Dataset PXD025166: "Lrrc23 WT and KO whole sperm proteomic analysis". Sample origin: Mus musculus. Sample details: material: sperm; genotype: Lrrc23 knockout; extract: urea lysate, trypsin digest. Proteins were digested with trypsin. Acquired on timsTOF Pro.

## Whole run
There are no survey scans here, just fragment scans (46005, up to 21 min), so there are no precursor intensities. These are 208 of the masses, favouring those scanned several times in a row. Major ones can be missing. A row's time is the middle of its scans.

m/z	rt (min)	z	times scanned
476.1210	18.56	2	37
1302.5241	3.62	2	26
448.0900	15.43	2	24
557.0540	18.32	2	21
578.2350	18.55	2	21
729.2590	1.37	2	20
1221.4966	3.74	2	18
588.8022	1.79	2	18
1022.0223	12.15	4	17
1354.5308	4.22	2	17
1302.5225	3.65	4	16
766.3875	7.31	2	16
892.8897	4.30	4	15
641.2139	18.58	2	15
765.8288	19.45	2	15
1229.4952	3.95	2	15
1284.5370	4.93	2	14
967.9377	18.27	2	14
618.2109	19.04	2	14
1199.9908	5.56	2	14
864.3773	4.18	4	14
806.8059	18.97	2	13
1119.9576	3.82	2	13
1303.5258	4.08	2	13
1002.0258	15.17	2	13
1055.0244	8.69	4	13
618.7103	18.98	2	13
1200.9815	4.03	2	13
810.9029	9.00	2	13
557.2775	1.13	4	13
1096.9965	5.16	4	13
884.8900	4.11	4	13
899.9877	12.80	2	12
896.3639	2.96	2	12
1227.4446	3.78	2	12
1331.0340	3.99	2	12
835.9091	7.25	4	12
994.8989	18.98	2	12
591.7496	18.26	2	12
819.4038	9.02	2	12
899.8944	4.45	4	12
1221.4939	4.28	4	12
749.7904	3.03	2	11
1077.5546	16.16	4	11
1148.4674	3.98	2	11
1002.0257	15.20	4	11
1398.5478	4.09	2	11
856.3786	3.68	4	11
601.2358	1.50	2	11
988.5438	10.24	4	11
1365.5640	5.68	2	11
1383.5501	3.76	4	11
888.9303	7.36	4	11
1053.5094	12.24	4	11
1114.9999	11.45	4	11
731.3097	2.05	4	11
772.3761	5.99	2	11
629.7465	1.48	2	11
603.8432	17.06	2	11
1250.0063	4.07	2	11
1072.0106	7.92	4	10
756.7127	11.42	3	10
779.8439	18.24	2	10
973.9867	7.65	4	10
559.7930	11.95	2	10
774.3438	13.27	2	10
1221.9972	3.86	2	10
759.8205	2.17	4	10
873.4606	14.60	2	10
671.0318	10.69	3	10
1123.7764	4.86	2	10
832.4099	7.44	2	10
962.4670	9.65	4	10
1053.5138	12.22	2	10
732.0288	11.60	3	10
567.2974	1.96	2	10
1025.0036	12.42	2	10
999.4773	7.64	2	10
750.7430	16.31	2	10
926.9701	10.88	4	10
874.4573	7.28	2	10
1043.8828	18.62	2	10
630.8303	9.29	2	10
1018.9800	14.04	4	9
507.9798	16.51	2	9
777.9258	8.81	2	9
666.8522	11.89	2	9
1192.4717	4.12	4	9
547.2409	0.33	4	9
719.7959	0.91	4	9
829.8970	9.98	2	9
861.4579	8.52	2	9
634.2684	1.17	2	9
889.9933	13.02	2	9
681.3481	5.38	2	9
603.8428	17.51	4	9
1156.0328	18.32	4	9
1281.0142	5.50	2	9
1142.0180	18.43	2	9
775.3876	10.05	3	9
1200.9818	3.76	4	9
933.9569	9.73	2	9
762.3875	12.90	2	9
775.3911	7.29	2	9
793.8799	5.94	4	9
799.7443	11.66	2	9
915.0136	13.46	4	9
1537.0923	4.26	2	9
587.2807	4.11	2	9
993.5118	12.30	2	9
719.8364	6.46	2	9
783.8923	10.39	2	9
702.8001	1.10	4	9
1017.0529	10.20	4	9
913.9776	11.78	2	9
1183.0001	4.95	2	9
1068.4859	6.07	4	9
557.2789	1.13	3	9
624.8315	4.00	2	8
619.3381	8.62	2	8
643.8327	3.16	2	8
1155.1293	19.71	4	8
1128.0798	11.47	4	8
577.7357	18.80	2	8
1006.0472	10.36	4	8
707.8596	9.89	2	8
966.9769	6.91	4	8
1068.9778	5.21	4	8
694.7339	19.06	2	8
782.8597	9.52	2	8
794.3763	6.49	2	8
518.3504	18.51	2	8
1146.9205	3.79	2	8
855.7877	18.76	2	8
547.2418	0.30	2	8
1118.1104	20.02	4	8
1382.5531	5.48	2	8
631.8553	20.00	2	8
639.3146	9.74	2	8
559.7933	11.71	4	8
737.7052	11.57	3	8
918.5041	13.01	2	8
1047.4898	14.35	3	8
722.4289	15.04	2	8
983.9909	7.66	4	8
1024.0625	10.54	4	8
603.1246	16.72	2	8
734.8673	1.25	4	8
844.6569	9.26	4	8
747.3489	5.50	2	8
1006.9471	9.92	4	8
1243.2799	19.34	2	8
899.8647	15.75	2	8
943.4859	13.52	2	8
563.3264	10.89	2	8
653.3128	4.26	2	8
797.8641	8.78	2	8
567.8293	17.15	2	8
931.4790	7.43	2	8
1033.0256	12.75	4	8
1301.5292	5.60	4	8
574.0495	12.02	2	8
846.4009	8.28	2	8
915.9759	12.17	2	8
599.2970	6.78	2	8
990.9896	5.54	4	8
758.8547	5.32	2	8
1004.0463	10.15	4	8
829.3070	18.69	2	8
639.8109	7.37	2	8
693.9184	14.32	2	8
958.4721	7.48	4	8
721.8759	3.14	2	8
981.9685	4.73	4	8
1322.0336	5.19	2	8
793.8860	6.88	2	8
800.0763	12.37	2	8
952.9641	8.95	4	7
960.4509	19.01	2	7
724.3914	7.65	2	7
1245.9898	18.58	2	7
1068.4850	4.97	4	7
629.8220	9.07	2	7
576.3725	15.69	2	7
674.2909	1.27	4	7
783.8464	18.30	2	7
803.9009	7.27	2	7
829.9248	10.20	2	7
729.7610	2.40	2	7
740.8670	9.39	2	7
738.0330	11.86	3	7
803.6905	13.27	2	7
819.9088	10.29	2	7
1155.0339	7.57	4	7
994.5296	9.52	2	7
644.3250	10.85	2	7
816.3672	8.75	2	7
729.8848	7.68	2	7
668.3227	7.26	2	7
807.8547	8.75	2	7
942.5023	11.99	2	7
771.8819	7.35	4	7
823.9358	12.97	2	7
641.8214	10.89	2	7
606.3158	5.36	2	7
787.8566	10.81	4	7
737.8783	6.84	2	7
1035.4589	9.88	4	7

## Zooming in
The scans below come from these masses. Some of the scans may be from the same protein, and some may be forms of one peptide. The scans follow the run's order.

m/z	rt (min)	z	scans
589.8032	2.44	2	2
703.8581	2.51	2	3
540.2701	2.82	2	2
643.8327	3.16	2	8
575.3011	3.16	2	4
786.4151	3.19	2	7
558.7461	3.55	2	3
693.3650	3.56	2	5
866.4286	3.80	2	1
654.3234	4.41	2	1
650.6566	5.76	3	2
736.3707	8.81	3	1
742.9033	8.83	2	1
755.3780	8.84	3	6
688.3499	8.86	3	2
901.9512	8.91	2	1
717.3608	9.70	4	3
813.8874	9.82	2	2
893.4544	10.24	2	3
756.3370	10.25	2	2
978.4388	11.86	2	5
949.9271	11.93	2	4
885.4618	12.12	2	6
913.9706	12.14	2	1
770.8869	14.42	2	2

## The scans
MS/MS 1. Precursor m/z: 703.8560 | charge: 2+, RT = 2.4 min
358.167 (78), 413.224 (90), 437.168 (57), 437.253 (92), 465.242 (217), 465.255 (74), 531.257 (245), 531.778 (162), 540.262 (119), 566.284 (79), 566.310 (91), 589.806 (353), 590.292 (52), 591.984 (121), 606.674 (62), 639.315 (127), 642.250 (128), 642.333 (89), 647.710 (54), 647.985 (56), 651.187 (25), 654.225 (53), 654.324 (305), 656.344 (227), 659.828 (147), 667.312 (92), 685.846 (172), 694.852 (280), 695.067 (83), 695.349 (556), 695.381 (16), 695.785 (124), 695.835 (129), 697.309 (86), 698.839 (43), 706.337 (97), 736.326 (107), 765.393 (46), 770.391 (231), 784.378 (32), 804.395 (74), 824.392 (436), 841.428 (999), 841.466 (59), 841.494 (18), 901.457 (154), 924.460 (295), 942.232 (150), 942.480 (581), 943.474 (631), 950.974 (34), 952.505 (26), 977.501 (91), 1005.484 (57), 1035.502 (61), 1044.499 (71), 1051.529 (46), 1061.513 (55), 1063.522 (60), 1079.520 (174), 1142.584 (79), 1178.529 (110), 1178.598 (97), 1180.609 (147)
ID: VEVHTAQTQTHR
P(correct): 0.99
Labelled peaks: 413.22 is y3, 642.33 is y5, 770.39 is y6, 841.43 is y7, 942.48 is y8, 1079.52 is y9, 540.26 is y9 2+, 1178.60 is y10, 589.81 is y10 2+, 654.32 is y11 2+, 465.24 is b4, 566.28 is b5, 765.39 is b7, 824.39 is y7-NH3, 924.46 is y8-H2O, 1061.51 is y9-H2O, 531.26 is y9-H2O 2+, 437.25 is a4, 694.85 is p-H2O 2+, 695.35 is p-NH3 2+

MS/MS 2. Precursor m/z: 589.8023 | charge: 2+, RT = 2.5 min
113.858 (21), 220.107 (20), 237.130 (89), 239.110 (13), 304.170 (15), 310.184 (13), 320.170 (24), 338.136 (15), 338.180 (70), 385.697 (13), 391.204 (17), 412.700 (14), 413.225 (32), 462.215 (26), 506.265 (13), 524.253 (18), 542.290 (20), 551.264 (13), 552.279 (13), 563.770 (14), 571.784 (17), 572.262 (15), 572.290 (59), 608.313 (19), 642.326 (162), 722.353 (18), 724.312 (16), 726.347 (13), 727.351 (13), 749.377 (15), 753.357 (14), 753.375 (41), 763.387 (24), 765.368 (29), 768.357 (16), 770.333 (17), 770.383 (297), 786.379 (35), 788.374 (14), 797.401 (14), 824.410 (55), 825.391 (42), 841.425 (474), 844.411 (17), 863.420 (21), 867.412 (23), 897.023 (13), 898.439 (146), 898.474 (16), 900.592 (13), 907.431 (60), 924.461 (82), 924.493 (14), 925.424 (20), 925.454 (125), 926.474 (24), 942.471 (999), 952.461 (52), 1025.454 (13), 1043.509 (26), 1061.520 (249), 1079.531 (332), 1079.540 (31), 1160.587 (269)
Relative to scan 1, the neutral mass is about 228.11 Da lighter. The peaks in common include scan 1's y3, y5, y6, y7, y8 and y9. Moved by the same mass: scan 1's b4 to 237.13 (b2 here), b5 to 338.18 (b3 here).
ID: VHTAQTQTHR
P(correct): 0.99
Labelled peaks: 413.23 is y3, 642.33 is y5, 770.38 is y6, 385.70 is y6 2+, 841.43 is y7, 942.47 is y8, 1079.53 is y9, 237.13 is b2, 338.18 is b3, 524.25 is y4-NH3, 753.36 is y6-NH3, 824.41 is y7-NH3, 412.70 is y7-NH3 2+, 924.46 is y8-H2O, 925.45 is y8-NH3, 1061.52 is y9-H2O, 320.17 is b3-H2O, 391.20 is b4-H2O, 310.18 is a3

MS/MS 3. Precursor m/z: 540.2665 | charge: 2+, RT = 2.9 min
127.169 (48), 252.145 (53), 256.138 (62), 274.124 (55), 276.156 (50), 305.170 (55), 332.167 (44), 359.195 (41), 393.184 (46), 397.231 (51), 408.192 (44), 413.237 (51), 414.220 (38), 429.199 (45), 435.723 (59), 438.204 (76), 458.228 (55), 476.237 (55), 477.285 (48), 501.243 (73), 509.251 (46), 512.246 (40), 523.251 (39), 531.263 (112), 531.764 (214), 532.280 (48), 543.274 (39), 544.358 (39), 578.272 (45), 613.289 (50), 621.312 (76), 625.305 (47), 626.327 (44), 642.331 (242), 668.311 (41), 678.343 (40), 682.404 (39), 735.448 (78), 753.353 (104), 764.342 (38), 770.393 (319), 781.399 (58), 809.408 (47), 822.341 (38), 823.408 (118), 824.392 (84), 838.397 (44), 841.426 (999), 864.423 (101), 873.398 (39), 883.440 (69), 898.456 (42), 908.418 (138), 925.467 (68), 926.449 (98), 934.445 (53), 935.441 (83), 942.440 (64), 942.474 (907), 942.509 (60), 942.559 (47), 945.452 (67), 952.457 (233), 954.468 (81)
Against scan 2, this peptide measures about 99.07 Da lighter. The peaks in common include that scan's y5, y6, y7 and y8.
ID: HTAQTQTHR
P(correct): 0.95
Labelled peaks: 642.33 is y5, 770.39 is y6, 841.43 is y7, 942.47 is y8, 438.20 is b4, 625.31 is y5-NH3, 823.41 is y7-H2O, 824.39 is y7-NH3, 531.26 is p-H2O 2+

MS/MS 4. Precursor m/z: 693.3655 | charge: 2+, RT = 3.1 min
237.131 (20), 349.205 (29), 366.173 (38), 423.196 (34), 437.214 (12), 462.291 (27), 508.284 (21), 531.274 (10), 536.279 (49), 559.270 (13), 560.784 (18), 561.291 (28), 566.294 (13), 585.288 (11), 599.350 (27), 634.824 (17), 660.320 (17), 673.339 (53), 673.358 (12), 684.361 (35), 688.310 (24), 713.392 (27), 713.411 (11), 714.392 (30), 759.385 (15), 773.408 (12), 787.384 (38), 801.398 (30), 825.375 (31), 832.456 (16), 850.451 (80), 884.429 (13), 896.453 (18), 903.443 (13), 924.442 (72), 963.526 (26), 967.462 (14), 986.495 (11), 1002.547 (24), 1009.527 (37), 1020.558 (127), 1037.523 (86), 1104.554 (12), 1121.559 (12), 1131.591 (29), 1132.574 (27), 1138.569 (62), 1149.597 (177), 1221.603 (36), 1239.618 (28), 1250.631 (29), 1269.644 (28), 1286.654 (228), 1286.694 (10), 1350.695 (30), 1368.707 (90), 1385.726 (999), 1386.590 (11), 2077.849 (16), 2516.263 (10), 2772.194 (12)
ID: VHEGLHNHLTTK
P(correct): 0.99
Labelled peaks: 349.21 is y3, 462.29 is y4, 599.35 is y5, 713.39 is y6, 850.45 is y7, 963.53 is y8, 1020.56 is y9, 1149.60 is y10, 1286.65 is y11, 237.13 is b2, 366.17 is b3, 423.20 is b4, 536.28 is b5, 673.34 is b6, 787.38 is b7, 924.44 is b8, 1037.52 is b9, 1138.57 is b10, 1239.62 is b11, 1002.55 is y9-H2O, 1131.59 is y10-H2O, 1132.57 is y10-NH3, 566.29 is y10-H2O 2+, 1269.64 is y11-NH3, 634.82 is y11-H2O 2+, 1121.56 is b10-NH3, 560.78 is b10-H2O 2+, 1221.60 is b11-H2O, 508.28 is a5, 759.39 is a7, 1009.53 is a9, 684.36 is p-H2O 2+, 1385.73 is p, 437.21 is int(HEGL)

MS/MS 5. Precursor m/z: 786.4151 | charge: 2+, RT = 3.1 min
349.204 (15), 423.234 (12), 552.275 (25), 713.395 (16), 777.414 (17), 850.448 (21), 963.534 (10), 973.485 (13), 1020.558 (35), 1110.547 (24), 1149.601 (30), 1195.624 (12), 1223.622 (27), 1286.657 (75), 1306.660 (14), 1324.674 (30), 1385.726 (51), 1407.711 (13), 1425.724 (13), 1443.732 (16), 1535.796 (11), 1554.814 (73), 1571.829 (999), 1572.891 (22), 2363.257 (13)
Compared with scan 4, the neutral mass is about 186.10 Da heavier. The peaks in common include scan 4's y3, y6, y7, y8, y9, y10 and y11. Shifted by that mass: scan 4's b2 to 423.23 (b4 here), b3 to 552.28 (b5 here), b7 to 973.49 (b9 here), b8 to 1110.55 (b10 here), b9 to 1223.62 (b11 here).
ID: SVVHEGLHNHLTTK
P(correct): 0.99
Labelled peaks: 349.20 is y3, 713.40 is y6, 850.45 is y7, 963.53 is y8, 1020.56 is y9, 1149.60 is y10, 1286.66 is y11, 1385.73 is y12, 423.23 is b4, 552.28 is b5, 973.49 is b9, 1110.55 is b10, 1223.62 is b11, 1324.67 is b12, 1425.72 is b13, 1306.66 is b12-H2O, 1407.71 is b13-H2O, 1195.62 is a11, 777.41 is p-H2O 2+, 1571.83 is p

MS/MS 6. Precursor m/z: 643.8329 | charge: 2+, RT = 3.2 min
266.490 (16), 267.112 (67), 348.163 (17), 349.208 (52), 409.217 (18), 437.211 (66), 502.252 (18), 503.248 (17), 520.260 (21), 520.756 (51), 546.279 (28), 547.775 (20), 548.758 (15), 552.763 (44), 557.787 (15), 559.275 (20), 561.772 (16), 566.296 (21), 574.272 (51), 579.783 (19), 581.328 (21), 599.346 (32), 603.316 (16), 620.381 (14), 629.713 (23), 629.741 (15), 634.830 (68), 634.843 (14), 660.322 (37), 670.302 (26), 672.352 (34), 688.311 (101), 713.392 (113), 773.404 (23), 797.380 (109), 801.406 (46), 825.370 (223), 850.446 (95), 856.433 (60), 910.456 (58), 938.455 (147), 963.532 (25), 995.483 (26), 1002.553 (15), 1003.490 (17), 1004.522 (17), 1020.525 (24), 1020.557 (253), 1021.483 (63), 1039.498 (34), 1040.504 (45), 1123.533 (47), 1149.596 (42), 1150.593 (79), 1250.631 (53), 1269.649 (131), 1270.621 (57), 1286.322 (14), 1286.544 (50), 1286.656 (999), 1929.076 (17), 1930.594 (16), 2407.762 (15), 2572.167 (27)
Compared with scan 4, the neutral mass is about 99.07 Da lighter. The peaks in common include scan 4's y3, y5, y6, y7, y8, y9 and y10. Shifted by that mass: that scan's b3 to 267.11 (b2 here), b5 to 437.21 (b4 here), b6 to 574.27 (b5 here), b7 to 688.31 (b6 here), b8 to 825.37 (b7 here).
ID: HEGLHNHLTTK
P(correct): 0.99
Labelled peaks: 349.21 is y3, 599.35 is y5, 713.39 is y6, 850.45 is y7, 963.53 is y8, 1020.56 is y9, 1149.60 is y10, 267.11 is b2, 437.21 is b4, 574.27 is b5, 688.31 is b6, 825.37 is b7, 938.46 is b8, 1039.50 is b9, 520.26 is b9 2+, 1002.55 is y9-H2O, 566.30 is y10-H2O 2+, 670.30 is b6-H2O, 1021.48 is b9-H2O, 1123.53 is b10-NH3, 561.77 is b10-H2O 2+, 409.22 is a4, 546.28 is a5, 660.32 is a6, 797.38 is a7, 910.46 is a8, 634.83 is p-H2O 2+, 1286.66 is p, 502.25 is int(LHNH)

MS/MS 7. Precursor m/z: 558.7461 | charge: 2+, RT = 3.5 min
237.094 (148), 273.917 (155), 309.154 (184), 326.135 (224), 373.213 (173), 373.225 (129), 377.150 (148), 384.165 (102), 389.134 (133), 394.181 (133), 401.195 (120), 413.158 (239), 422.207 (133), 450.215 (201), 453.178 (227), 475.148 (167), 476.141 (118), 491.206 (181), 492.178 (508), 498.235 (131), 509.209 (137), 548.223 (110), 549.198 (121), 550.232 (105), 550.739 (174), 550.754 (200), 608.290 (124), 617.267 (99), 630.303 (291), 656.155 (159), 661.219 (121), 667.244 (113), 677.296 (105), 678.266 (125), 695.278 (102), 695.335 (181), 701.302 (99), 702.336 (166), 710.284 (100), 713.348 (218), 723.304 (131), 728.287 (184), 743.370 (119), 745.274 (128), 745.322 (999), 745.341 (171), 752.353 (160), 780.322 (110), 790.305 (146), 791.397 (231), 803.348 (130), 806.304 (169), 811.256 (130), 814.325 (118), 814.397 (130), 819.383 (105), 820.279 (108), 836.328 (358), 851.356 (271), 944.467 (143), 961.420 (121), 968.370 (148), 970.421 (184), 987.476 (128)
ID: QHQDWMSGK
P(correct): 0.95
Labelled peaks: 422.21 is y4, 608.29 is y5, 723.30 is y6, 851.36 is y7, 394.18 is b3, 509.21 is b4, 695.28 is b5, 970.42 is y8-H2O, 377.15 is b3-NH3, 491.21 is b4-H2O, 492.18 is b4-NH3, 678.27 is b5-NH3, 550.23 is p-NH3 2+

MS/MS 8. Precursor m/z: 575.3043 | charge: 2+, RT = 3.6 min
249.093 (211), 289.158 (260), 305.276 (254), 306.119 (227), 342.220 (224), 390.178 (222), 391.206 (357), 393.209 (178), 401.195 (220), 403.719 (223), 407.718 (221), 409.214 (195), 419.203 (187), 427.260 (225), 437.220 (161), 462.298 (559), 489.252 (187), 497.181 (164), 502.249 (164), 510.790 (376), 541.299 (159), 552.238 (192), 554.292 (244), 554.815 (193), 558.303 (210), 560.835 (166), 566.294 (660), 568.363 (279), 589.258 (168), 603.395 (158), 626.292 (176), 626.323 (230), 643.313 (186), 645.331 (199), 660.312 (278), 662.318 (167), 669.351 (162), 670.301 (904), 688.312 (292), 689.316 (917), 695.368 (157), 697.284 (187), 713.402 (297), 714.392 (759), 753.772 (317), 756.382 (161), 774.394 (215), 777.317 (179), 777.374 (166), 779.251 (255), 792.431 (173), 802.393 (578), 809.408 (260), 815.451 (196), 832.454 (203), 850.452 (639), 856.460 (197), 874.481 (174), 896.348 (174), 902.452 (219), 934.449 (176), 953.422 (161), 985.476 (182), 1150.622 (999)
Against scan 6, the neutral mass is about 137.06 Da lighter. Recurring here: that scan's y6 and y7. Shifted by that mass: that scan's b5 to 437.22 (b4 here), b7 to 688.31 (b6 here), b9 to 902.45 (b8 here), y5 to 462.30 (y4 here).
ID: EGLHNHLTTK
P(correct): 0.99
Labelled peaks: 462.30 is y4, 713.40 is y6, 850.45 is y7, 510.79 is y9 2+, 437.22 is b4, 688.31 is b6, 902.45 is b8, 502.25 is b9 2+, 832.45 is y7-H2O, 419.20 is b4-H2O, 670.30 is b6-H2O, 985.48 is b9-H2O, 566.29 is p-H2O 2+

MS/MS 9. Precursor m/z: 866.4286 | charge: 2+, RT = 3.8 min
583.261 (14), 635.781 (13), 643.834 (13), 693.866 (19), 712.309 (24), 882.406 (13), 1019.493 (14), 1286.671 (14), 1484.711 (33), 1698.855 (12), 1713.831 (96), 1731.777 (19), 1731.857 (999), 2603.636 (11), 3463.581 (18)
Relative to scan 5, the neutral mass is about 160.03 Da heavier. The peaks in common include scan 5's y11. Shifted by that mass: scan 5's b4 to 583.26 (b5 here), b5 to 712.31 (b6 here), b12 to 1484.71 (b13 here).
ID: C[+57.0215]SVVHEGLHNHLTTK
P(correct): 0.90
Labelled peaks: 1286.67 is y11, 643.83 is y11 2+, 583.26 is b5, 712.31 is b6, 882.41 is b8, 1019.49 is b9, 635.78 is b11 2+, 1484.71 is b13, 1731.86 is p

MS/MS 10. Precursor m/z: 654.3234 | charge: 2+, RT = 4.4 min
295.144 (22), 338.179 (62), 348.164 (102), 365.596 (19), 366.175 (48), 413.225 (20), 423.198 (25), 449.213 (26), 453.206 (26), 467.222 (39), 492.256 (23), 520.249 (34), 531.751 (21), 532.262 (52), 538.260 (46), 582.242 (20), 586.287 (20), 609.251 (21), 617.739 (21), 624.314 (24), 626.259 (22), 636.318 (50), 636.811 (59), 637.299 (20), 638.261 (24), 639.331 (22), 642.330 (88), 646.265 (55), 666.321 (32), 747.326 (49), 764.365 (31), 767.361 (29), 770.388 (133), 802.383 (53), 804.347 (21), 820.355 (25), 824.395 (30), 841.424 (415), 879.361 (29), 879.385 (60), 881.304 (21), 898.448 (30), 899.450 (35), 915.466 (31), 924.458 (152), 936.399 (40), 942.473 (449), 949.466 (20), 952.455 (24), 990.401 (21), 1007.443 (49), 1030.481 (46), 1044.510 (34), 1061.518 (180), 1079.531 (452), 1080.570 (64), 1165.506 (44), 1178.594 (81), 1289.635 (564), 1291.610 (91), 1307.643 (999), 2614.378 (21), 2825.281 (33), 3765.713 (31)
Relative to scan 1, the neutral mass is about 99.07 Da lighter. The peaks in common include scan 1's y3, y5, y6, y7, y8, y9 and y10. Moved by the same mass: that scan's b4 to 366.18 (b3 here), b5 to 467.22 (b4 here), b7 to 666.32 (b6 here).
ID: EVHTAQTQTHR
P(correct): 0.99
Labelled peaks: 413.23 is y3, 642.33 is y5, 770.39 is y6, 841.42 is y7, 942.47 is y8, 1079.53 is y9, 1178.59 is y10, 366.18 is b3, 467.22 is b4, 538.26 is b5, 666.32 is b6, 767.36 is b7, 624.31 is y5-H2O, 824.40 is y7-NH3, 924.46 is y8-H2O, 1061.52 is y9-H2O, 531.75 is y9-NH3 2+, 348.16 is b3-H2O, 449.21 is b4-H2O, 520.25 is b5-H2O, 338.18 is a3, 1307.64 is p

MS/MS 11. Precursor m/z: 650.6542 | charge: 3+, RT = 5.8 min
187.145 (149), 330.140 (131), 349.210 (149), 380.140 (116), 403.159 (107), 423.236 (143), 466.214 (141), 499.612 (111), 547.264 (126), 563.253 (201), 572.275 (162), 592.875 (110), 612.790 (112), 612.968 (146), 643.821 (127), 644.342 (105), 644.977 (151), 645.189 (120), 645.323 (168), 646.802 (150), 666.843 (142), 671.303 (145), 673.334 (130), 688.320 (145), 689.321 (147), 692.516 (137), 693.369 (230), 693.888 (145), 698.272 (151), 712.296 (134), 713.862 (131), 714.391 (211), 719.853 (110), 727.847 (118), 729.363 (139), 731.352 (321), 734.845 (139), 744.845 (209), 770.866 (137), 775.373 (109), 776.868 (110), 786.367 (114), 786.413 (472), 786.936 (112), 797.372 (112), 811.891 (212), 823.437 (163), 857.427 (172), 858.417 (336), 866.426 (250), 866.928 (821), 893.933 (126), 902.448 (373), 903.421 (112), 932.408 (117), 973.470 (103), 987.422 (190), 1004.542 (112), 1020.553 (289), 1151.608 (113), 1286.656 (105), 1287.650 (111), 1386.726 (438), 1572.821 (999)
Against scan 9, this peptide measures about 218.10 Da heavier. Shared peaks include that scan's y11 and y11 2+. Shifted by that mass, divided by the ion's charge: scan 9's b11 2+ to 744.85 (b13 2+ here).
ID: FAC[+57.0215]SVVHEGLHNHLTTK
P(correct): 0.99
Labelled peaks: 349.21 is y3, 1020.55 is y9, 1286.66 is y11, 643.82 is y11 2+, 693.37 is y12 2+, 786.41 is y14 2+, 866.43 is y15 2+, 987.42 is b9, 744.85 is b13 2+, 902.45 is b16 2+, 857.43 is y15-H2O 2+, 893.93 is b16-NH3 2+, 644.98 is p-NH3 3+, 423.24 is int(SVVH), 1287.65 is y11 13C

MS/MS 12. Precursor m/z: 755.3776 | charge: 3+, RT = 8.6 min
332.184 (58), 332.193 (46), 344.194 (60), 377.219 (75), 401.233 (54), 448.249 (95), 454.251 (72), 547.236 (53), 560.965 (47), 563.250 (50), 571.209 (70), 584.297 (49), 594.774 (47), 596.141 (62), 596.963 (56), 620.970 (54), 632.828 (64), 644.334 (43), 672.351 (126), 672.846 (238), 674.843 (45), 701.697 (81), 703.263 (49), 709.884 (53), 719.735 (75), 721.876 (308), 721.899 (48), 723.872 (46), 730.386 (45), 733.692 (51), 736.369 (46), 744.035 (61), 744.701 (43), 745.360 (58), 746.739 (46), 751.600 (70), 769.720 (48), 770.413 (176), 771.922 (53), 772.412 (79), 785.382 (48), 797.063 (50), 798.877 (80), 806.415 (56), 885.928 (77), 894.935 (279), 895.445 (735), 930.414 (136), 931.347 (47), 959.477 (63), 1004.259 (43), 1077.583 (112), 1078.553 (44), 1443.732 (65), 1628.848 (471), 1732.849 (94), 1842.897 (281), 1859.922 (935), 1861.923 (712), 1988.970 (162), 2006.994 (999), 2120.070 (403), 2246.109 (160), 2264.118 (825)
ID: GSLFAC[+57.0215]SVVHEGLHNH[+57.0215]LTTK
P(correct): 0.35
Labelled peaks: 770.41 is y6, 1077.58 is y9, 672.35 is y11 2+, 721.88 is y12 2+, 1628.85 is y14, 894.94 is y15 2+, 1859.92 is y16, 2006.99 is y17, 2120.07 is y18, 736.37 is y19 3+, 332.18 is y3-NH3, 806.42 is y14-NH3 2+, 885.93 is y15-H2O 2+, 1842.90 is y16-NH3, 1988.97 is y17-H2O, 2264.12 is p

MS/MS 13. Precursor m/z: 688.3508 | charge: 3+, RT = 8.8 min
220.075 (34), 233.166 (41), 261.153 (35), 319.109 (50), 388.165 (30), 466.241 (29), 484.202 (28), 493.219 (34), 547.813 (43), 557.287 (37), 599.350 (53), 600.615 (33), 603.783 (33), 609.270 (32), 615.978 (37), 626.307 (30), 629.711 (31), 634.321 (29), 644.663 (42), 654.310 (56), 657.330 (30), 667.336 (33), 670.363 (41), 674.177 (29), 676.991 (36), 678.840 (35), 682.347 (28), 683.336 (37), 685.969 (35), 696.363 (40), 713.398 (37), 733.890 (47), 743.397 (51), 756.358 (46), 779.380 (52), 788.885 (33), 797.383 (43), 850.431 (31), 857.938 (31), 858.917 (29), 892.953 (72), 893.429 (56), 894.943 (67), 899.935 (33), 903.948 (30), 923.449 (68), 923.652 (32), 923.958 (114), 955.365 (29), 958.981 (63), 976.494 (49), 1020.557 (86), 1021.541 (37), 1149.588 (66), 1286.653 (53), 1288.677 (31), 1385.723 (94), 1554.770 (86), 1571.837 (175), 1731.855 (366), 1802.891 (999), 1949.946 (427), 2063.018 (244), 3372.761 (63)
Relative to scan 11, this peptide measures about 113.09 Da heavier. Shared peaks include scan 11's y9 and y11. Shifted by that mass, divided by the ion's charge: scan 11's b16 2+ to 958.98 (b17 2+ here).
ID: LFAC[+57.0215]SVVHEGLHNHLTTK
P(correct): 0.99
Labelled peaks: 599.35 is y5, 713.40 is y6, 1020.56 is y9, 1149.59 is y10, 1286.65 is y11, 1385.72 is y12, 1571.84 is y14, 1731.86 is y15, 1802.89 is y16, 1949.95 is y17, 857.94 is b15 2+, 958.98 is b17 2+, 696.36 is y6-NH3, 733.89 is y13-H2O 2+, 892.95 is y16-H2O 2+, 893.43 is y16-NH3 2+, 899.94 is b16-NH3 2+, 233.17 is a2, 682.35 is p-H2O 3+, 319.11 is int(AC[+57.0215]S), 466.24 is int(NHLT)

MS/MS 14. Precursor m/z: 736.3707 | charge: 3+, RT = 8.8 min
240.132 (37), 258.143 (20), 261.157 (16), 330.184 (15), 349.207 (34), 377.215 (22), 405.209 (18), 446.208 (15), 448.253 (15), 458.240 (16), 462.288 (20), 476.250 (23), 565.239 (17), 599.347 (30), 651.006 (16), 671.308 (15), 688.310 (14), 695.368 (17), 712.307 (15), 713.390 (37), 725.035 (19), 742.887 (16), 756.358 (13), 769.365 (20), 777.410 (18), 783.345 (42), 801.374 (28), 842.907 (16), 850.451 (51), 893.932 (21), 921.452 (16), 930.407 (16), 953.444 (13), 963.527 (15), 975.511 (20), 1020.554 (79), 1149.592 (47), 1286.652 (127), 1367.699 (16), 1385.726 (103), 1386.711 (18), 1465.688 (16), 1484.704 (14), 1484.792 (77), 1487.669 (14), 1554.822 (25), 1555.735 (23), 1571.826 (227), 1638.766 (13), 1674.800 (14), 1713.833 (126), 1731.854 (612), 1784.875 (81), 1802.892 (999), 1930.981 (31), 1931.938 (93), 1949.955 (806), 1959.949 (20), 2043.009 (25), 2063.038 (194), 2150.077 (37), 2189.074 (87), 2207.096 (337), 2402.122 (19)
Against scan 13, the neutral mass is about 144.06 Da heavier. Shared peaks include scan 13's y9, y10, y11, y12, y14, y15, y16 and y17.
ID: GSLFAC[+57.0215]SVVHEGLHNHLTTK
P(correct): 0.99
Labelled peaks: 349.21 is y3, 462.29 is y4, 599.35 is y5, 713.39 is y6, 850.45 is y7, 963.53 is y8, 1020.55 is y9, 1149.59 is y10, 1286.65 is y11, 1385.73 is y12, 1484.79 is y13, 1571.83 is y14, 1731.85 is y15, 1802.89 is y16, 1949.96 is y17, 2063.04 is y18, 2150.08 is y19, 258.14 is b3, 405.21 is b4, 476.25 is b5, 921.45 is b9, 1959.95 is b18, 1367.70 is y12-H2O, 777.41 is y14-H2O 2+, 1713.83 is y15-H2O, 1784.88 is y16-H2O, 1931.94 is y17-H2O, 240.13 is b3-H2O, 458.24 is b5-H2O, 377.22 is a4, 448.25 is a5, 2207.10 is p, 261.16 is int(LF), 446.21 is int(C[+57.0215]SVV)

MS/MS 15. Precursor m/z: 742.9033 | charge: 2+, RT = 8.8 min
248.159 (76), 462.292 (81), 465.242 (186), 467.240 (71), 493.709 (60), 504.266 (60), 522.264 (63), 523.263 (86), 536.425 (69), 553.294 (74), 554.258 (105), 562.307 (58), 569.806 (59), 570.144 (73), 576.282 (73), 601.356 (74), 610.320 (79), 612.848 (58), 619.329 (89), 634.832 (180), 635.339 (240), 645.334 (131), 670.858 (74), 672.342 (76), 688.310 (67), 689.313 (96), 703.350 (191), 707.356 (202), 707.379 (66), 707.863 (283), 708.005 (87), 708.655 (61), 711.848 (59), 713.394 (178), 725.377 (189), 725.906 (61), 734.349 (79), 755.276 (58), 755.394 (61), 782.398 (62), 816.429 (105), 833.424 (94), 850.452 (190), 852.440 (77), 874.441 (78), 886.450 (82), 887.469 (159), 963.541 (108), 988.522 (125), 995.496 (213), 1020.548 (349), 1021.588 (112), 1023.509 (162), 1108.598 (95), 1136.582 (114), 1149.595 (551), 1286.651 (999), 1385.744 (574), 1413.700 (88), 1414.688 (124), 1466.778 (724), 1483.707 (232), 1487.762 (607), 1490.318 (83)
Against scan 5, the neutral mass is about 87.02 Da lighter. The peaks in common include scan 5's y6, y7, y8, y9, y10, y11 and y12. Shifted by that mass: scan 5's b5 to 465.24 (b4 here), b9 to 886.45 (b8 here), b10 to 1023.51 (b9 here), b11 to 1136.58 (b10 here).
ID: VVHEGLHNHLTTK
P(correct): 0.99
Labelled peaks: 248.16 is y2, 462.29 is y4, 713.39 is y6, 850.45 is y7, 963.54 is y8, 1020.55 is y9, 1149.60 is y10, 1286.65 is y11, 1385.74 is y12, 465.24 is b4, 522.26 is b5, 635.34 is b6, 886.45 is b8, 1023.51 is b9, 1136.58 is b10, 619.33 is b11 2+, 833.42 is y7-NH3, 634.83 is y11-H2O 2+, 504.27 is b5-H2O, 610.32 is b11-H2O 2+, 1108.60 is a10

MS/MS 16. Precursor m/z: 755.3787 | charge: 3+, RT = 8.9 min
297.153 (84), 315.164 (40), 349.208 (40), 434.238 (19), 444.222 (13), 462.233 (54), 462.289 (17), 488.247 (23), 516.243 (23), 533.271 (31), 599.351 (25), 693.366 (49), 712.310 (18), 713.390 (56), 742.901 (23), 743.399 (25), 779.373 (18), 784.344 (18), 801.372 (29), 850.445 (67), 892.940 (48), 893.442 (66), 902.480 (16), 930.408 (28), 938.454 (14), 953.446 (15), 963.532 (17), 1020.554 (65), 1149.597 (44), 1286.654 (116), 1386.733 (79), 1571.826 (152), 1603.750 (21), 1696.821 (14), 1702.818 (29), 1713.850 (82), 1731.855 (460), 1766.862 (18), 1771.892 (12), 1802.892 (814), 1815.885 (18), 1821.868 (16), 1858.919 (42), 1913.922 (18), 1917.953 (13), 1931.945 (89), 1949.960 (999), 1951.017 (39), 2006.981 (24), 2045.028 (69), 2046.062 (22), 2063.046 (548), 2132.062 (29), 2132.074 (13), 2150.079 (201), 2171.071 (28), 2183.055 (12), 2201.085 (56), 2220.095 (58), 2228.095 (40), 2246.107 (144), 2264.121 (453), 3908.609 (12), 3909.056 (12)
Against scan 14, the neutral mass is about 57.02 Da heavier. Recurring here: that scan's y10, y11, y14, y15, y16, y17, y18 and y19. Moved by the same mass: scan 14's b3 to 315.16, b4 to 462.23, b5 to 533.27.
ID: [+57.0215]-GSLFAC[+57.0215]SVVHEGLHNHLTTK
P(correct): 0.60
Labelled peaks: 349.21 is y3, 462.29 is y4, 599.35 is y5, 713.39 is y6, 850.45 is y7, 963.53 is y8, 1020.55 is y9, 1149.60 is y10, 1286.65 is y11, 693.37 is y12 2+, 742.90 is y13 2+, 1571.83 is y14, 1731.86 is y15, 1802.89 is y16, 1949.96 is y17, 2063.05 is y18, 2150.08 is y19, 315.16 is b3, 462.23 is b4, 533.27 is b5, 1713.85 is y15-H2O, 892.94 is y16-H2O 2+, 893.44 is y16-NH3 2+, 1931.95 is y17-H2O, 2045.03 is y18-H2O, 2132.07 is y19-H2O, 297.15 is b3-H2O, 444.22 is b4-H2O, 434.24 is a4, 2264.12 is p, 743.40 is y13 2+ 13C

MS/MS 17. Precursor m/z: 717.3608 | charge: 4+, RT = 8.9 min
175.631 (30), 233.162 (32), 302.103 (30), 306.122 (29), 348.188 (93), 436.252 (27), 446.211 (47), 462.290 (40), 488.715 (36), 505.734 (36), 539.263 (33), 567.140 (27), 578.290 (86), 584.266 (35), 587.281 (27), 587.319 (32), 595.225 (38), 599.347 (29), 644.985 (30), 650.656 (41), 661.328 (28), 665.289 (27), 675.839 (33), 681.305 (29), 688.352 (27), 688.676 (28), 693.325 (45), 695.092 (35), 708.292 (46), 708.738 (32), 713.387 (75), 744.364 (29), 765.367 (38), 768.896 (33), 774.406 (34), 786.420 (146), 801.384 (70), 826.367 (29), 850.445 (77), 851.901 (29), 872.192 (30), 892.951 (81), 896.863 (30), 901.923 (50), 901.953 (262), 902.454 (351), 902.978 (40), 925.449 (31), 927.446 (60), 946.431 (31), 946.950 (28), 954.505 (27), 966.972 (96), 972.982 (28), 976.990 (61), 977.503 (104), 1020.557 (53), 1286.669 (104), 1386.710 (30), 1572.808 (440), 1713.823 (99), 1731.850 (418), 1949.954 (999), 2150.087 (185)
Against scan 14, the neutral mass is about 659.32 Da heavier. Shared peaks include that scan's y5, y6, y7, y9, y11, y15, y17 and y19.
ID: STWERGSLFAC[+57.0215]SVVHEGLHNHLTTK
P(correct): 0.90
Labelled peaks: 462.29 is y4, 599.35 is y5, 713.39 is y6, 850.45 is y7, 1020.56 is y9, 1286.67 is y11, 786.42 is y14 2+, 1731.85 is y15, 901.95 is y16 2+, 1949.95 is y17, 650.66 is y17 3+, 688.35 is y18 3+, 2150.09 is y19, 348.19 is y6-H2O 2+, 1713.82 is y15-H2O, 892.95 is y16-H2O 2+, 966.97 is y17-NH3 2+, 902.45 is y16 2+ 13C

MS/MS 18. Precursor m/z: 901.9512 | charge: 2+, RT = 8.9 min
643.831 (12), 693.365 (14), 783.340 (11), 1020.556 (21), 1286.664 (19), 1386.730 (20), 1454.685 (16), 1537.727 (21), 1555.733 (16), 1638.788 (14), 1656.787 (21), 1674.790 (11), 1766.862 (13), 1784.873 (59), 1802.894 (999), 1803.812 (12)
Compared with scan 9, the neutral mass is about 71.05 Da heavier. Shared peaks include that scan's y11 and y11 2+. Moved by the same mass: that scan's b6 to 783.34 (b7 here), b13 to 1555.73 (b14 here).
ID: AC[+57.0215]SVVHEGLHNHLTTK
P(correct): 0.90
Labelled peaks: 1020.56 is y9, 1286.66 is y11, 643.83 is y11 2+, 693.37 is y12 2+, 783.34 is b7, 1454.69 is b13, 1555.73 is b14, 1656.79 is b15, 1537.73 is b14-H2O, 1638.79 is b15-H2O, 1802.89 is p

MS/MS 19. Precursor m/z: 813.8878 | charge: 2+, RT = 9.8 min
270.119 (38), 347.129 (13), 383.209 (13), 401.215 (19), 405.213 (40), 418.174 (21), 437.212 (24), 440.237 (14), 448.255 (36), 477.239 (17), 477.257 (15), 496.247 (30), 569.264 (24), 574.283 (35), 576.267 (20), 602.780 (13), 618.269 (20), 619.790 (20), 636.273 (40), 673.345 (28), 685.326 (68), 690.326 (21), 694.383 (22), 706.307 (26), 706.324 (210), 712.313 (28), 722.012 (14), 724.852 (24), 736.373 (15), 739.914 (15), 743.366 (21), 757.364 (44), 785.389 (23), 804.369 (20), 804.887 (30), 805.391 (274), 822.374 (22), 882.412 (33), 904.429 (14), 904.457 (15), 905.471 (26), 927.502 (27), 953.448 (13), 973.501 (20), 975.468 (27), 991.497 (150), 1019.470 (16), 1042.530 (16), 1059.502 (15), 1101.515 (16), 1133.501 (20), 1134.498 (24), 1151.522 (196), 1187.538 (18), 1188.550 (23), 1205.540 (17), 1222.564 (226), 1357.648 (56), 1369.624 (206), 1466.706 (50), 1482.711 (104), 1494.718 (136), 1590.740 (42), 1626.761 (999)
Compared with scan 14, this peptide measures about 580.33 Da lighter. Shared peaks include scan 14's b4. Moved by the same mass: scan 14's y7 to 270.12 (y2 here), y10 to 569.26 (y5 here), y11 to 706.32 (y6 here), y12 to 805.39 (y7 here), y13 to 904.46 (y8 here).
ID: GSLFAC[+57.0215]SVVHEGLHN
P(correct): 0.99
Labelled peaks: 270.12 is y2, 383.21 is y3, 569.26 is y5, 706.32 is y6, 805.39 is y7, 904.46 is y8, 991.50 is y9, 496.25 is y9 2+, 1151.52 is y10, 576.27 is y10 2+, 1222.56 is y11, 1369.62 is y12, 685.33 is y12 2+, 1482.71 is y13, 785.39 is y14 2+, 405.21 is b4, 636.27 is b6, 822.37 is b8, 1187.54 is b11, 1357.65 is b13, 1494.72 is b14, 973.50 is y9-H2O, 1133.50 is y10-H2O, 1134.50 is y10-NH3, 1205.54 is y11-NH3, 602.78 is y11-H2O 2+, 618.27 is b6-H2O, 804.37 is b8-H2O, 1466.71 is a14, 804.89 is p-H2O 2+, 1626.76 is p, 418.17 is int(AC[+57.0215]SV), 437.21 is int(HEGL), 1188.55 is b11 13C

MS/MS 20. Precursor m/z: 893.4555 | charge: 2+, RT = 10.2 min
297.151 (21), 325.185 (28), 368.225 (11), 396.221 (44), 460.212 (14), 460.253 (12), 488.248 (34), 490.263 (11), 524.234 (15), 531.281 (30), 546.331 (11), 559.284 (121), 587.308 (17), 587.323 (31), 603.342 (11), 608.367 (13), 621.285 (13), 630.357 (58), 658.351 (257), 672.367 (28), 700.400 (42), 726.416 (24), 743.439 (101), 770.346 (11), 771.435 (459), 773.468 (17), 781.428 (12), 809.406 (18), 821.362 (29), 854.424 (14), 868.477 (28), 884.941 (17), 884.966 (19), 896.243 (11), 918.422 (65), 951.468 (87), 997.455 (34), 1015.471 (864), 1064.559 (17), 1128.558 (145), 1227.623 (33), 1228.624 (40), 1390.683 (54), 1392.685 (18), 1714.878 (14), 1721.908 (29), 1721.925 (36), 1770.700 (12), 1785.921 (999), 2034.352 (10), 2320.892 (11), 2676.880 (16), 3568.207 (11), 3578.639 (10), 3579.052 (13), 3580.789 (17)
ID: APQVYVLPPPAEEM[+15.9949]TK
P(correct): 0.99
Labelled peaks: 524.23 is y4, 821.36 is y7, 918.42 is y8, 1015.47 is y9, 1128.56 is y10, 1227.62 is y11, 1390.68 is y12, 809.41 is y14 2+, 1714.88 is y15, 297.15 is b3, 396.22 is b4, 559.28 is b5, 658.35 is b6, 771.44 is b7, 868.48 is b8, 854.42 is y8-CH4SO, 951.47 is y9-CH4SO, 997.46 is y9-H2O, 1064.56 is y10-CH4SO, 368.23 is a4, 630.36 is a6, 743.44 is a7, 884.94 is p-NH3 2+, 325.19 is int(PQV), 488.25 is int(PQVY), 490.26 is int(QVYV), 621.29 is int(PPPAEE), 700.40 is int(PQVYVL), 1228.62 is y11 13C

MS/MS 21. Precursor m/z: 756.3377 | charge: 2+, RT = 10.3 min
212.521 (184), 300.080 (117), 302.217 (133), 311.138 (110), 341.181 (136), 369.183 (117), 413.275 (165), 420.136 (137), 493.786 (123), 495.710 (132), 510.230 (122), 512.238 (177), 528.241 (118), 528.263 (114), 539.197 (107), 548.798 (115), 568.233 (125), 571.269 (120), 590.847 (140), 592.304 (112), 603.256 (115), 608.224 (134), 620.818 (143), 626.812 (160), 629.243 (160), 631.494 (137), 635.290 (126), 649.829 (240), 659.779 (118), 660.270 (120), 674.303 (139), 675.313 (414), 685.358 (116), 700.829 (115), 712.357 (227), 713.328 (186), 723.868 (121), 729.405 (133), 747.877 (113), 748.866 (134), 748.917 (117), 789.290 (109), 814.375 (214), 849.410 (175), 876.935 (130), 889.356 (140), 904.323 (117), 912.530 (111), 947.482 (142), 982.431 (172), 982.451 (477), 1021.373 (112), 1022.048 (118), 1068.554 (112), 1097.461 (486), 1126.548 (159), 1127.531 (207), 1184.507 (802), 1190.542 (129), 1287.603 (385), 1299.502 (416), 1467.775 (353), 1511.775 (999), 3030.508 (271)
ID: VLDSDGSYFMYSK
P(correct): 0.99
Labelled peaks: 528.24 is y4, 675.31 is y5, 982.43 is y8, 1097.46 is y9, 1184.51 is y10, 1299.50 is y11, 674.30 is b7, 510.23 is y4-H2O, 512.24 is b5-H2O

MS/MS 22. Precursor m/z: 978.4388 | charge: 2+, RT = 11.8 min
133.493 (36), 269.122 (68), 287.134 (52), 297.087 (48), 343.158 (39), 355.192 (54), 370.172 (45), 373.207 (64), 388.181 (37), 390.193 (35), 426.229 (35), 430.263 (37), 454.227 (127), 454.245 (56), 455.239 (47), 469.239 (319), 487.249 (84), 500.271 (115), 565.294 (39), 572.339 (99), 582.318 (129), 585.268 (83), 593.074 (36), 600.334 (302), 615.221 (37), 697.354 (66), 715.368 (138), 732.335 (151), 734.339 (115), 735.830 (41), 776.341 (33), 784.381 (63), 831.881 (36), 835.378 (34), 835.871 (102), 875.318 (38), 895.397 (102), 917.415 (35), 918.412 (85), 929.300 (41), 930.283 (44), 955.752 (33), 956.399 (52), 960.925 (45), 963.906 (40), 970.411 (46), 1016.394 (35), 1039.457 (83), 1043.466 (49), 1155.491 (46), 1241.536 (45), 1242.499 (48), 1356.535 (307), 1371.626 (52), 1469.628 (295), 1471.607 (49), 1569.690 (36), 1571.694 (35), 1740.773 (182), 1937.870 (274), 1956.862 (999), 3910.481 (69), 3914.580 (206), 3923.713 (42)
ID: NTATVLDSDGSYFM[+57.0215]YSK
P(correct): 0.20
Also possible: NTATVLDSDGSYFMYSK[+57.0215] (0.10)
The fragments leave the site open.
Labelled peaks (first sequence): 585.27 is y4, 732.34 is y5, 895.40 is y6, 1039.46 is y8, 1356.54 is y11, 1469.63 is y12, 835.38 is y14 2+, 1740.77 is y15, 287.13 is b3, 388.18 is b4, 487.25 is b5, 600.33 is b6, 715.37 is b7, 917.42 is b9, 776.34 is y13-NH3 2+, 269.12 is b3-H2O, 370.17 is b4-H2O, 469.24 is b5-H2O, 582.32 is b6-H2O, 697.35 is b7-H2O, 784.38 is b8-H2O, 1043.47 is b11-H2O, 572.34 is a6, 373.21 is int(TATV)

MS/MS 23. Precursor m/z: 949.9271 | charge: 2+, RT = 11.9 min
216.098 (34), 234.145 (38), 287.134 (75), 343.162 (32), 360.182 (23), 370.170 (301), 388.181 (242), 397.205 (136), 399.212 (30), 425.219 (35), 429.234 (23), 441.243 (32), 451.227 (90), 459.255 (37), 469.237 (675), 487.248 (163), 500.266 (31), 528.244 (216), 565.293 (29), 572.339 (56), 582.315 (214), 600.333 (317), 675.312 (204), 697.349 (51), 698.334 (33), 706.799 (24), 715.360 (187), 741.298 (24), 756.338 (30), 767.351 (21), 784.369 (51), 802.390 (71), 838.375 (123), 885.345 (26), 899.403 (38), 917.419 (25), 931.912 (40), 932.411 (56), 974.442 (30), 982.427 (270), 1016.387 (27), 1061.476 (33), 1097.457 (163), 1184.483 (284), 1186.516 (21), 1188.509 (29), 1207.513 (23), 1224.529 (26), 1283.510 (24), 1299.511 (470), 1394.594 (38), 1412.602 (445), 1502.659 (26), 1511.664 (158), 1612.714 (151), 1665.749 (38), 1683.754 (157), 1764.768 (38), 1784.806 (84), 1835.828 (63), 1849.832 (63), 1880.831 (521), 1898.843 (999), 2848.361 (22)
Compared with scan 21, this peptide measures about 387.18 Da heavier. Recurring here: that scan's y4, y5, y8, y9, y10 and y11. Shifted by that mass: scan 21's b7 to 1061.48 (b11 here).
ID: NTATVLDSDGSYFMYSK
P(correct): 0.99
Labelled peaks: 234.15 is y2, 397.21 is y3, 528.24 is y4, 675.31 is y5, 838.38 is y6, 982.43 is y8, 1097.46 is y9, 1184.48 is y10, 1299.51 is y11, 1412.60 is y12, 706.80 is y12 2+, 1511.66 is y13, 756.34 is y13 2+, 1612.71 is y14, 1683.75 is y15, 1784.81 is y16, 216.10 is b2, 287.13 is b3, 388.18 is b4, 487.25 is b5, 600.33 is b6, 715.36 is b7, 802.39 is b8, 917.42 is b9, 974.44 is b10, 1061.48 is b11, 1224.53 is b12, 1502.66 is b14, 1394.59 is y12-H2O, 1665.75 is y15-H2O, 370.17 is b4-H2O, 469.24 is b5-H2O, 582.32 is b6-H2O, 697.35 is b7-H2O, 698.33 is b7-NH3, 784.37 is b8-H2O, 899.40 is b9-H2O, 1207.51 is b12-NH3, 459.26 is a5, 572.34 is a6, 1898.84 is p, 429.23 is int(TVLD)

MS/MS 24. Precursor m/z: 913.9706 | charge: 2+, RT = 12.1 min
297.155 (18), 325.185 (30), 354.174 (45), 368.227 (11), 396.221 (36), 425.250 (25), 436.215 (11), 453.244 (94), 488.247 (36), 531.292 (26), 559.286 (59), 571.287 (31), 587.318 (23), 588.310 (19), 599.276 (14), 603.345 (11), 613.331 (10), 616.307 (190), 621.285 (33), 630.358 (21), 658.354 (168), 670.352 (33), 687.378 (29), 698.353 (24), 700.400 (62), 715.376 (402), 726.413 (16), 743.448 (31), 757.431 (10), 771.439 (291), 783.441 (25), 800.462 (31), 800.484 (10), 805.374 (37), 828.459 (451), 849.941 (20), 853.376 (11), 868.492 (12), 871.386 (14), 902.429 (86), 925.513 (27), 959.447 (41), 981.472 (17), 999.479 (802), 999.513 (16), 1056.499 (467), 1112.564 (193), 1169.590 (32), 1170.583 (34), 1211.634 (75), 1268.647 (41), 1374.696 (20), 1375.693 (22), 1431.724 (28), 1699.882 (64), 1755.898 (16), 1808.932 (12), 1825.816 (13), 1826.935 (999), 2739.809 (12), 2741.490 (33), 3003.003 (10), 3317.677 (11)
ID: [+57.0215]-APQVYVLPPPAEEMTK
P(correct): 0.60
Labelled peaks: 805.37 is y7, 902.43 is y8, 999.48 is y9, 1112.56 is y10, 1211.63 is y11, 1374.70 is y12, 849.94 is y15 2+, 354.17 is b3, 453.24 is b4, 616.31 is b5, 715.38 is b6, 828.46 is b7, 925.51 is b8, 981.47 is y9-H2O, 436.22 is b4-NH3, 599.28 is b5-NH3, 698.35 is b6-NH3, 1431.72 is b13-NH3, 425.25 is a4, 588.31 is a5, 687.38 is a6, 800.46 is a7, 1826.94 is p, 325.19 is int(PQV), 488.25 is int(PQVY), 587.32 is int(PQVYV), 621.29 is int(PPPAEE), 700.40 is int(PQVYVL), 1375.69 is y12 13C

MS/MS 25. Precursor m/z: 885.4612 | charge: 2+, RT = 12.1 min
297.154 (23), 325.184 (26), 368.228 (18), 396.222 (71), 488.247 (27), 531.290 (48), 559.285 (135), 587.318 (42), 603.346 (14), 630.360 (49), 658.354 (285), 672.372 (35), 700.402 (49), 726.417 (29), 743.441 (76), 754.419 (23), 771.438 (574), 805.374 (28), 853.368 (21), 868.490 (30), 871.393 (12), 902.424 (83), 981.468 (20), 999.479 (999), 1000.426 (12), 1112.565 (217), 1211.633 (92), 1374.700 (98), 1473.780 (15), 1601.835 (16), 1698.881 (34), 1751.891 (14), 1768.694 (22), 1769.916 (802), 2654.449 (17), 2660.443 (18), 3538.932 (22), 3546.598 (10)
Relative to scan 20, the neutral mass is about 15.99 Da lighter. Shared peaks include scan 20's b3, b4, b5, b6, b7 and b8. Shifted by that mass: scan 20's y7 to 805.37, y8 to 902.42, y9 to 999.48, y10 to 1112.57, y11 to 1211.63.
ID: APQVYVLPPPAEEMTK
P(correct): 0.99
Labelled peaks: 805.37 is y7, 902.42 is y8, 999.48 is y9, 1112.57 is y10, 1211.63 is y11, 1374.70 is y12, 1473.78 is y13, 1601.84 is y14, 1698.88 is y15, 297.15 is b3, 396.22 is b4, 559.29 is b5, 658.35 is b6, 771.44 is b7, 868.49 is b8, 981.47 is y9-H2O, 754.42 is b7-NH3, 368.23 is a4, 531.29 is a5, 630.36 is a6, 743.44 is a7, 1769.92 is p, 325.18 is int(PQV), 488.25 is int(PQVY), 587.32 is int(PQVYV), 700.40 is int(PQVYVL)

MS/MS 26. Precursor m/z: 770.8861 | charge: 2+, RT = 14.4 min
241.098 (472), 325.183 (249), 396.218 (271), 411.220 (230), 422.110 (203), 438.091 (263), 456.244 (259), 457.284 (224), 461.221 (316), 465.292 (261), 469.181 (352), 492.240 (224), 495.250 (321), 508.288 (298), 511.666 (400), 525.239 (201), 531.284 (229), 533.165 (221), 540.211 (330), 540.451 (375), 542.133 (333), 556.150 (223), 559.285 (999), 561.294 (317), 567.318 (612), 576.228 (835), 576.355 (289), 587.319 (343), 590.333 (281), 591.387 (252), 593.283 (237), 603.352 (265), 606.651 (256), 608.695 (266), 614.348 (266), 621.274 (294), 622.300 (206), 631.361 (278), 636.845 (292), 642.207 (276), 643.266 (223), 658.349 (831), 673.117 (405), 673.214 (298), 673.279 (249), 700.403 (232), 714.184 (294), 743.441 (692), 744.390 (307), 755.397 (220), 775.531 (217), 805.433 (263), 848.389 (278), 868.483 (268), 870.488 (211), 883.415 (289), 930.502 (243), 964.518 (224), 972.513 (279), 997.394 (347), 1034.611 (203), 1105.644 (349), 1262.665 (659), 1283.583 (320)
Against scan 25, this peptide measures about 229.15 Da lighter. Recurring here: scan 25's b4, b5, b6 and b8. Shifted by that mass: that scan's y7 to 576.23 (y5 here), y8 to 673.28 (y6 here), y10 to 883.42 (y8 here).
ID: APQVYVLPPPAEEM
P(correct): 0.75
Labelled peaks: 576.23 is y5, 673.28 is y6, 883.42 is y8, 396.22 is b4, 559.29 is b5, 658.35 is b6, 868.48 is b8, 1262.67 is b12, 531.28 is a5, 325.18 is int(PQV), 492.24 is int(PPPAE)

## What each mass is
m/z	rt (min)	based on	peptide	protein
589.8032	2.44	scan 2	VHTAQTQTHR	Ig-like domain-containing protein (Q9D8L4) (or a close relative)
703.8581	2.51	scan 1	VEVHTAQTQTHR	Ig-like domain-containing protein (Q9D8L4) (or a close relative)
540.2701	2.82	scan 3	HTAQTQTHR	Ig-like domain-containing protein (Q9D8L4) (or a close relative)
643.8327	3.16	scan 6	HEGLHNHLTTK	Ig-like domain-containing protein (Q9D8L4)
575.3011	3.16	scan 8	EGLHNHLTTK	Ig-like domain-containing protein (Q9D8L4)
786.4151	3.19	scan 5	SVVHEGLHNHLTTK	Ig-like domain-containing protein (Q9D8L4)
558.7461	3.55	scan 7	QHQDWMSGK	Ig-like domain-containing protein (Q9D8L4) (or a close relative)
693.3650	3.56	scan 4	VHEGLHNHLTTK	Ig-like domain-containing protein (Q9D8L4)
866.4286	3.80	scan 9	C[+57.0215]SVVHEGLHNHLTTK	Ig-like domain-containing protein (Q9D8L4)
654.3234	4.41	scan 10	EVHTAQTQTHR	Ig-like domain-containing protein (Q9D8L4) (or a close relative)
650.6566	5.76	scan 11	FAC[+57.0215]SVVHEGLHNHLTTK	Ig-like domain-containing protein (Q9D8L4)
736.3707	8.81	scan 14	GSLFAC[+57.0215]SVVHEGLHNHLTTK	Ig-like domain-containing protein (Q9D8L4)
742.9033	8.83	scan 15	VVHEGLHNHLTTK	Ig-like domain-containing protein (Q9D8L4)
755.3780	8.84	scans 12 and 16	[+57.0215]-GSLFAC[+57.0215]SVVHEGLHNHLTTK (uncertain)	Ig-like domain-containing protein (Q9D8L4), if the peptide is right
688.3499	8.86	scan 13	LFAC[+57.0215]SVVHEGLHNHLTTK	Ig-like domain-containing protein (Q9D8L4)
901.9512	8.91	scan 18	AC[+57.0215]SVVHEGLHNHLTTK	Ig-like domain-containing protein (Q9D8L4)
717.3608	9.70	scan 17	STWERGSLFAC[+57.0215]SVVHEGLHNHLTTK	Ig-like domain-containing protein (Q9D8L4)
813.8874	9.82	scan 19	GSLFAC[+57.0215]SVVHEGLHN	Ig-like domain-containing protein (Q9D8L4)
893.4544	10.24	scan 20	APQVYVLPPPAEEM[+15.9949]TK	Ig-like domain-containing protein (Q9D8L4)
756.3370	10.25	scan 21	VLDSDGSYFMYSK	Ig-like domain-containing protein (Q9D8L4) (or a close relative)
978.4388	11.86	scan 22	NTATVLDSDGSYFM[+57.0215]YSK (only a guess)	Ig-like domain-containing protein (Q9D8L4), if the peptide is right
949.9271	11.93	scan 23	NTATVLDSDGSYFMYSK	Ig-like domain-containing protein (Q9D8L4)
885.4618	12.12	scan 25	APQVYVLPPPAEEMTK	Ig-like domain-containing protein (Q9D8L4)
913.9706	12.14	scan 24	[+57.0215]-APQVYVLPPPAEEMTK (uncertain)	Ig-like domain-containing protein (Q9D8L4), if the peptide is right
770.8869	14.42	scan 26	APQVYVLPPPAEEM (uncertain)	Ig-like domain-containing protein (Q9D8L4), if the peptide is right

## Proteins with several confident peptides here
- Scans 1, 2, 3, 4, 5, 6, 7, 8, 9, 10, 11, 13, 14, 15, 17, 18, 19, 20, 21, 23 and 25: 20 peptides of Ig-like domain-containing protein (Q9D8L4). These scans cover residues 308-319, 335-343, 371-386, 419-435 and 441-465 of its 473 residues. 6 of the peptides could also come from a close relative. Scans 12, 16, 22, 24 and 26 may belong here too.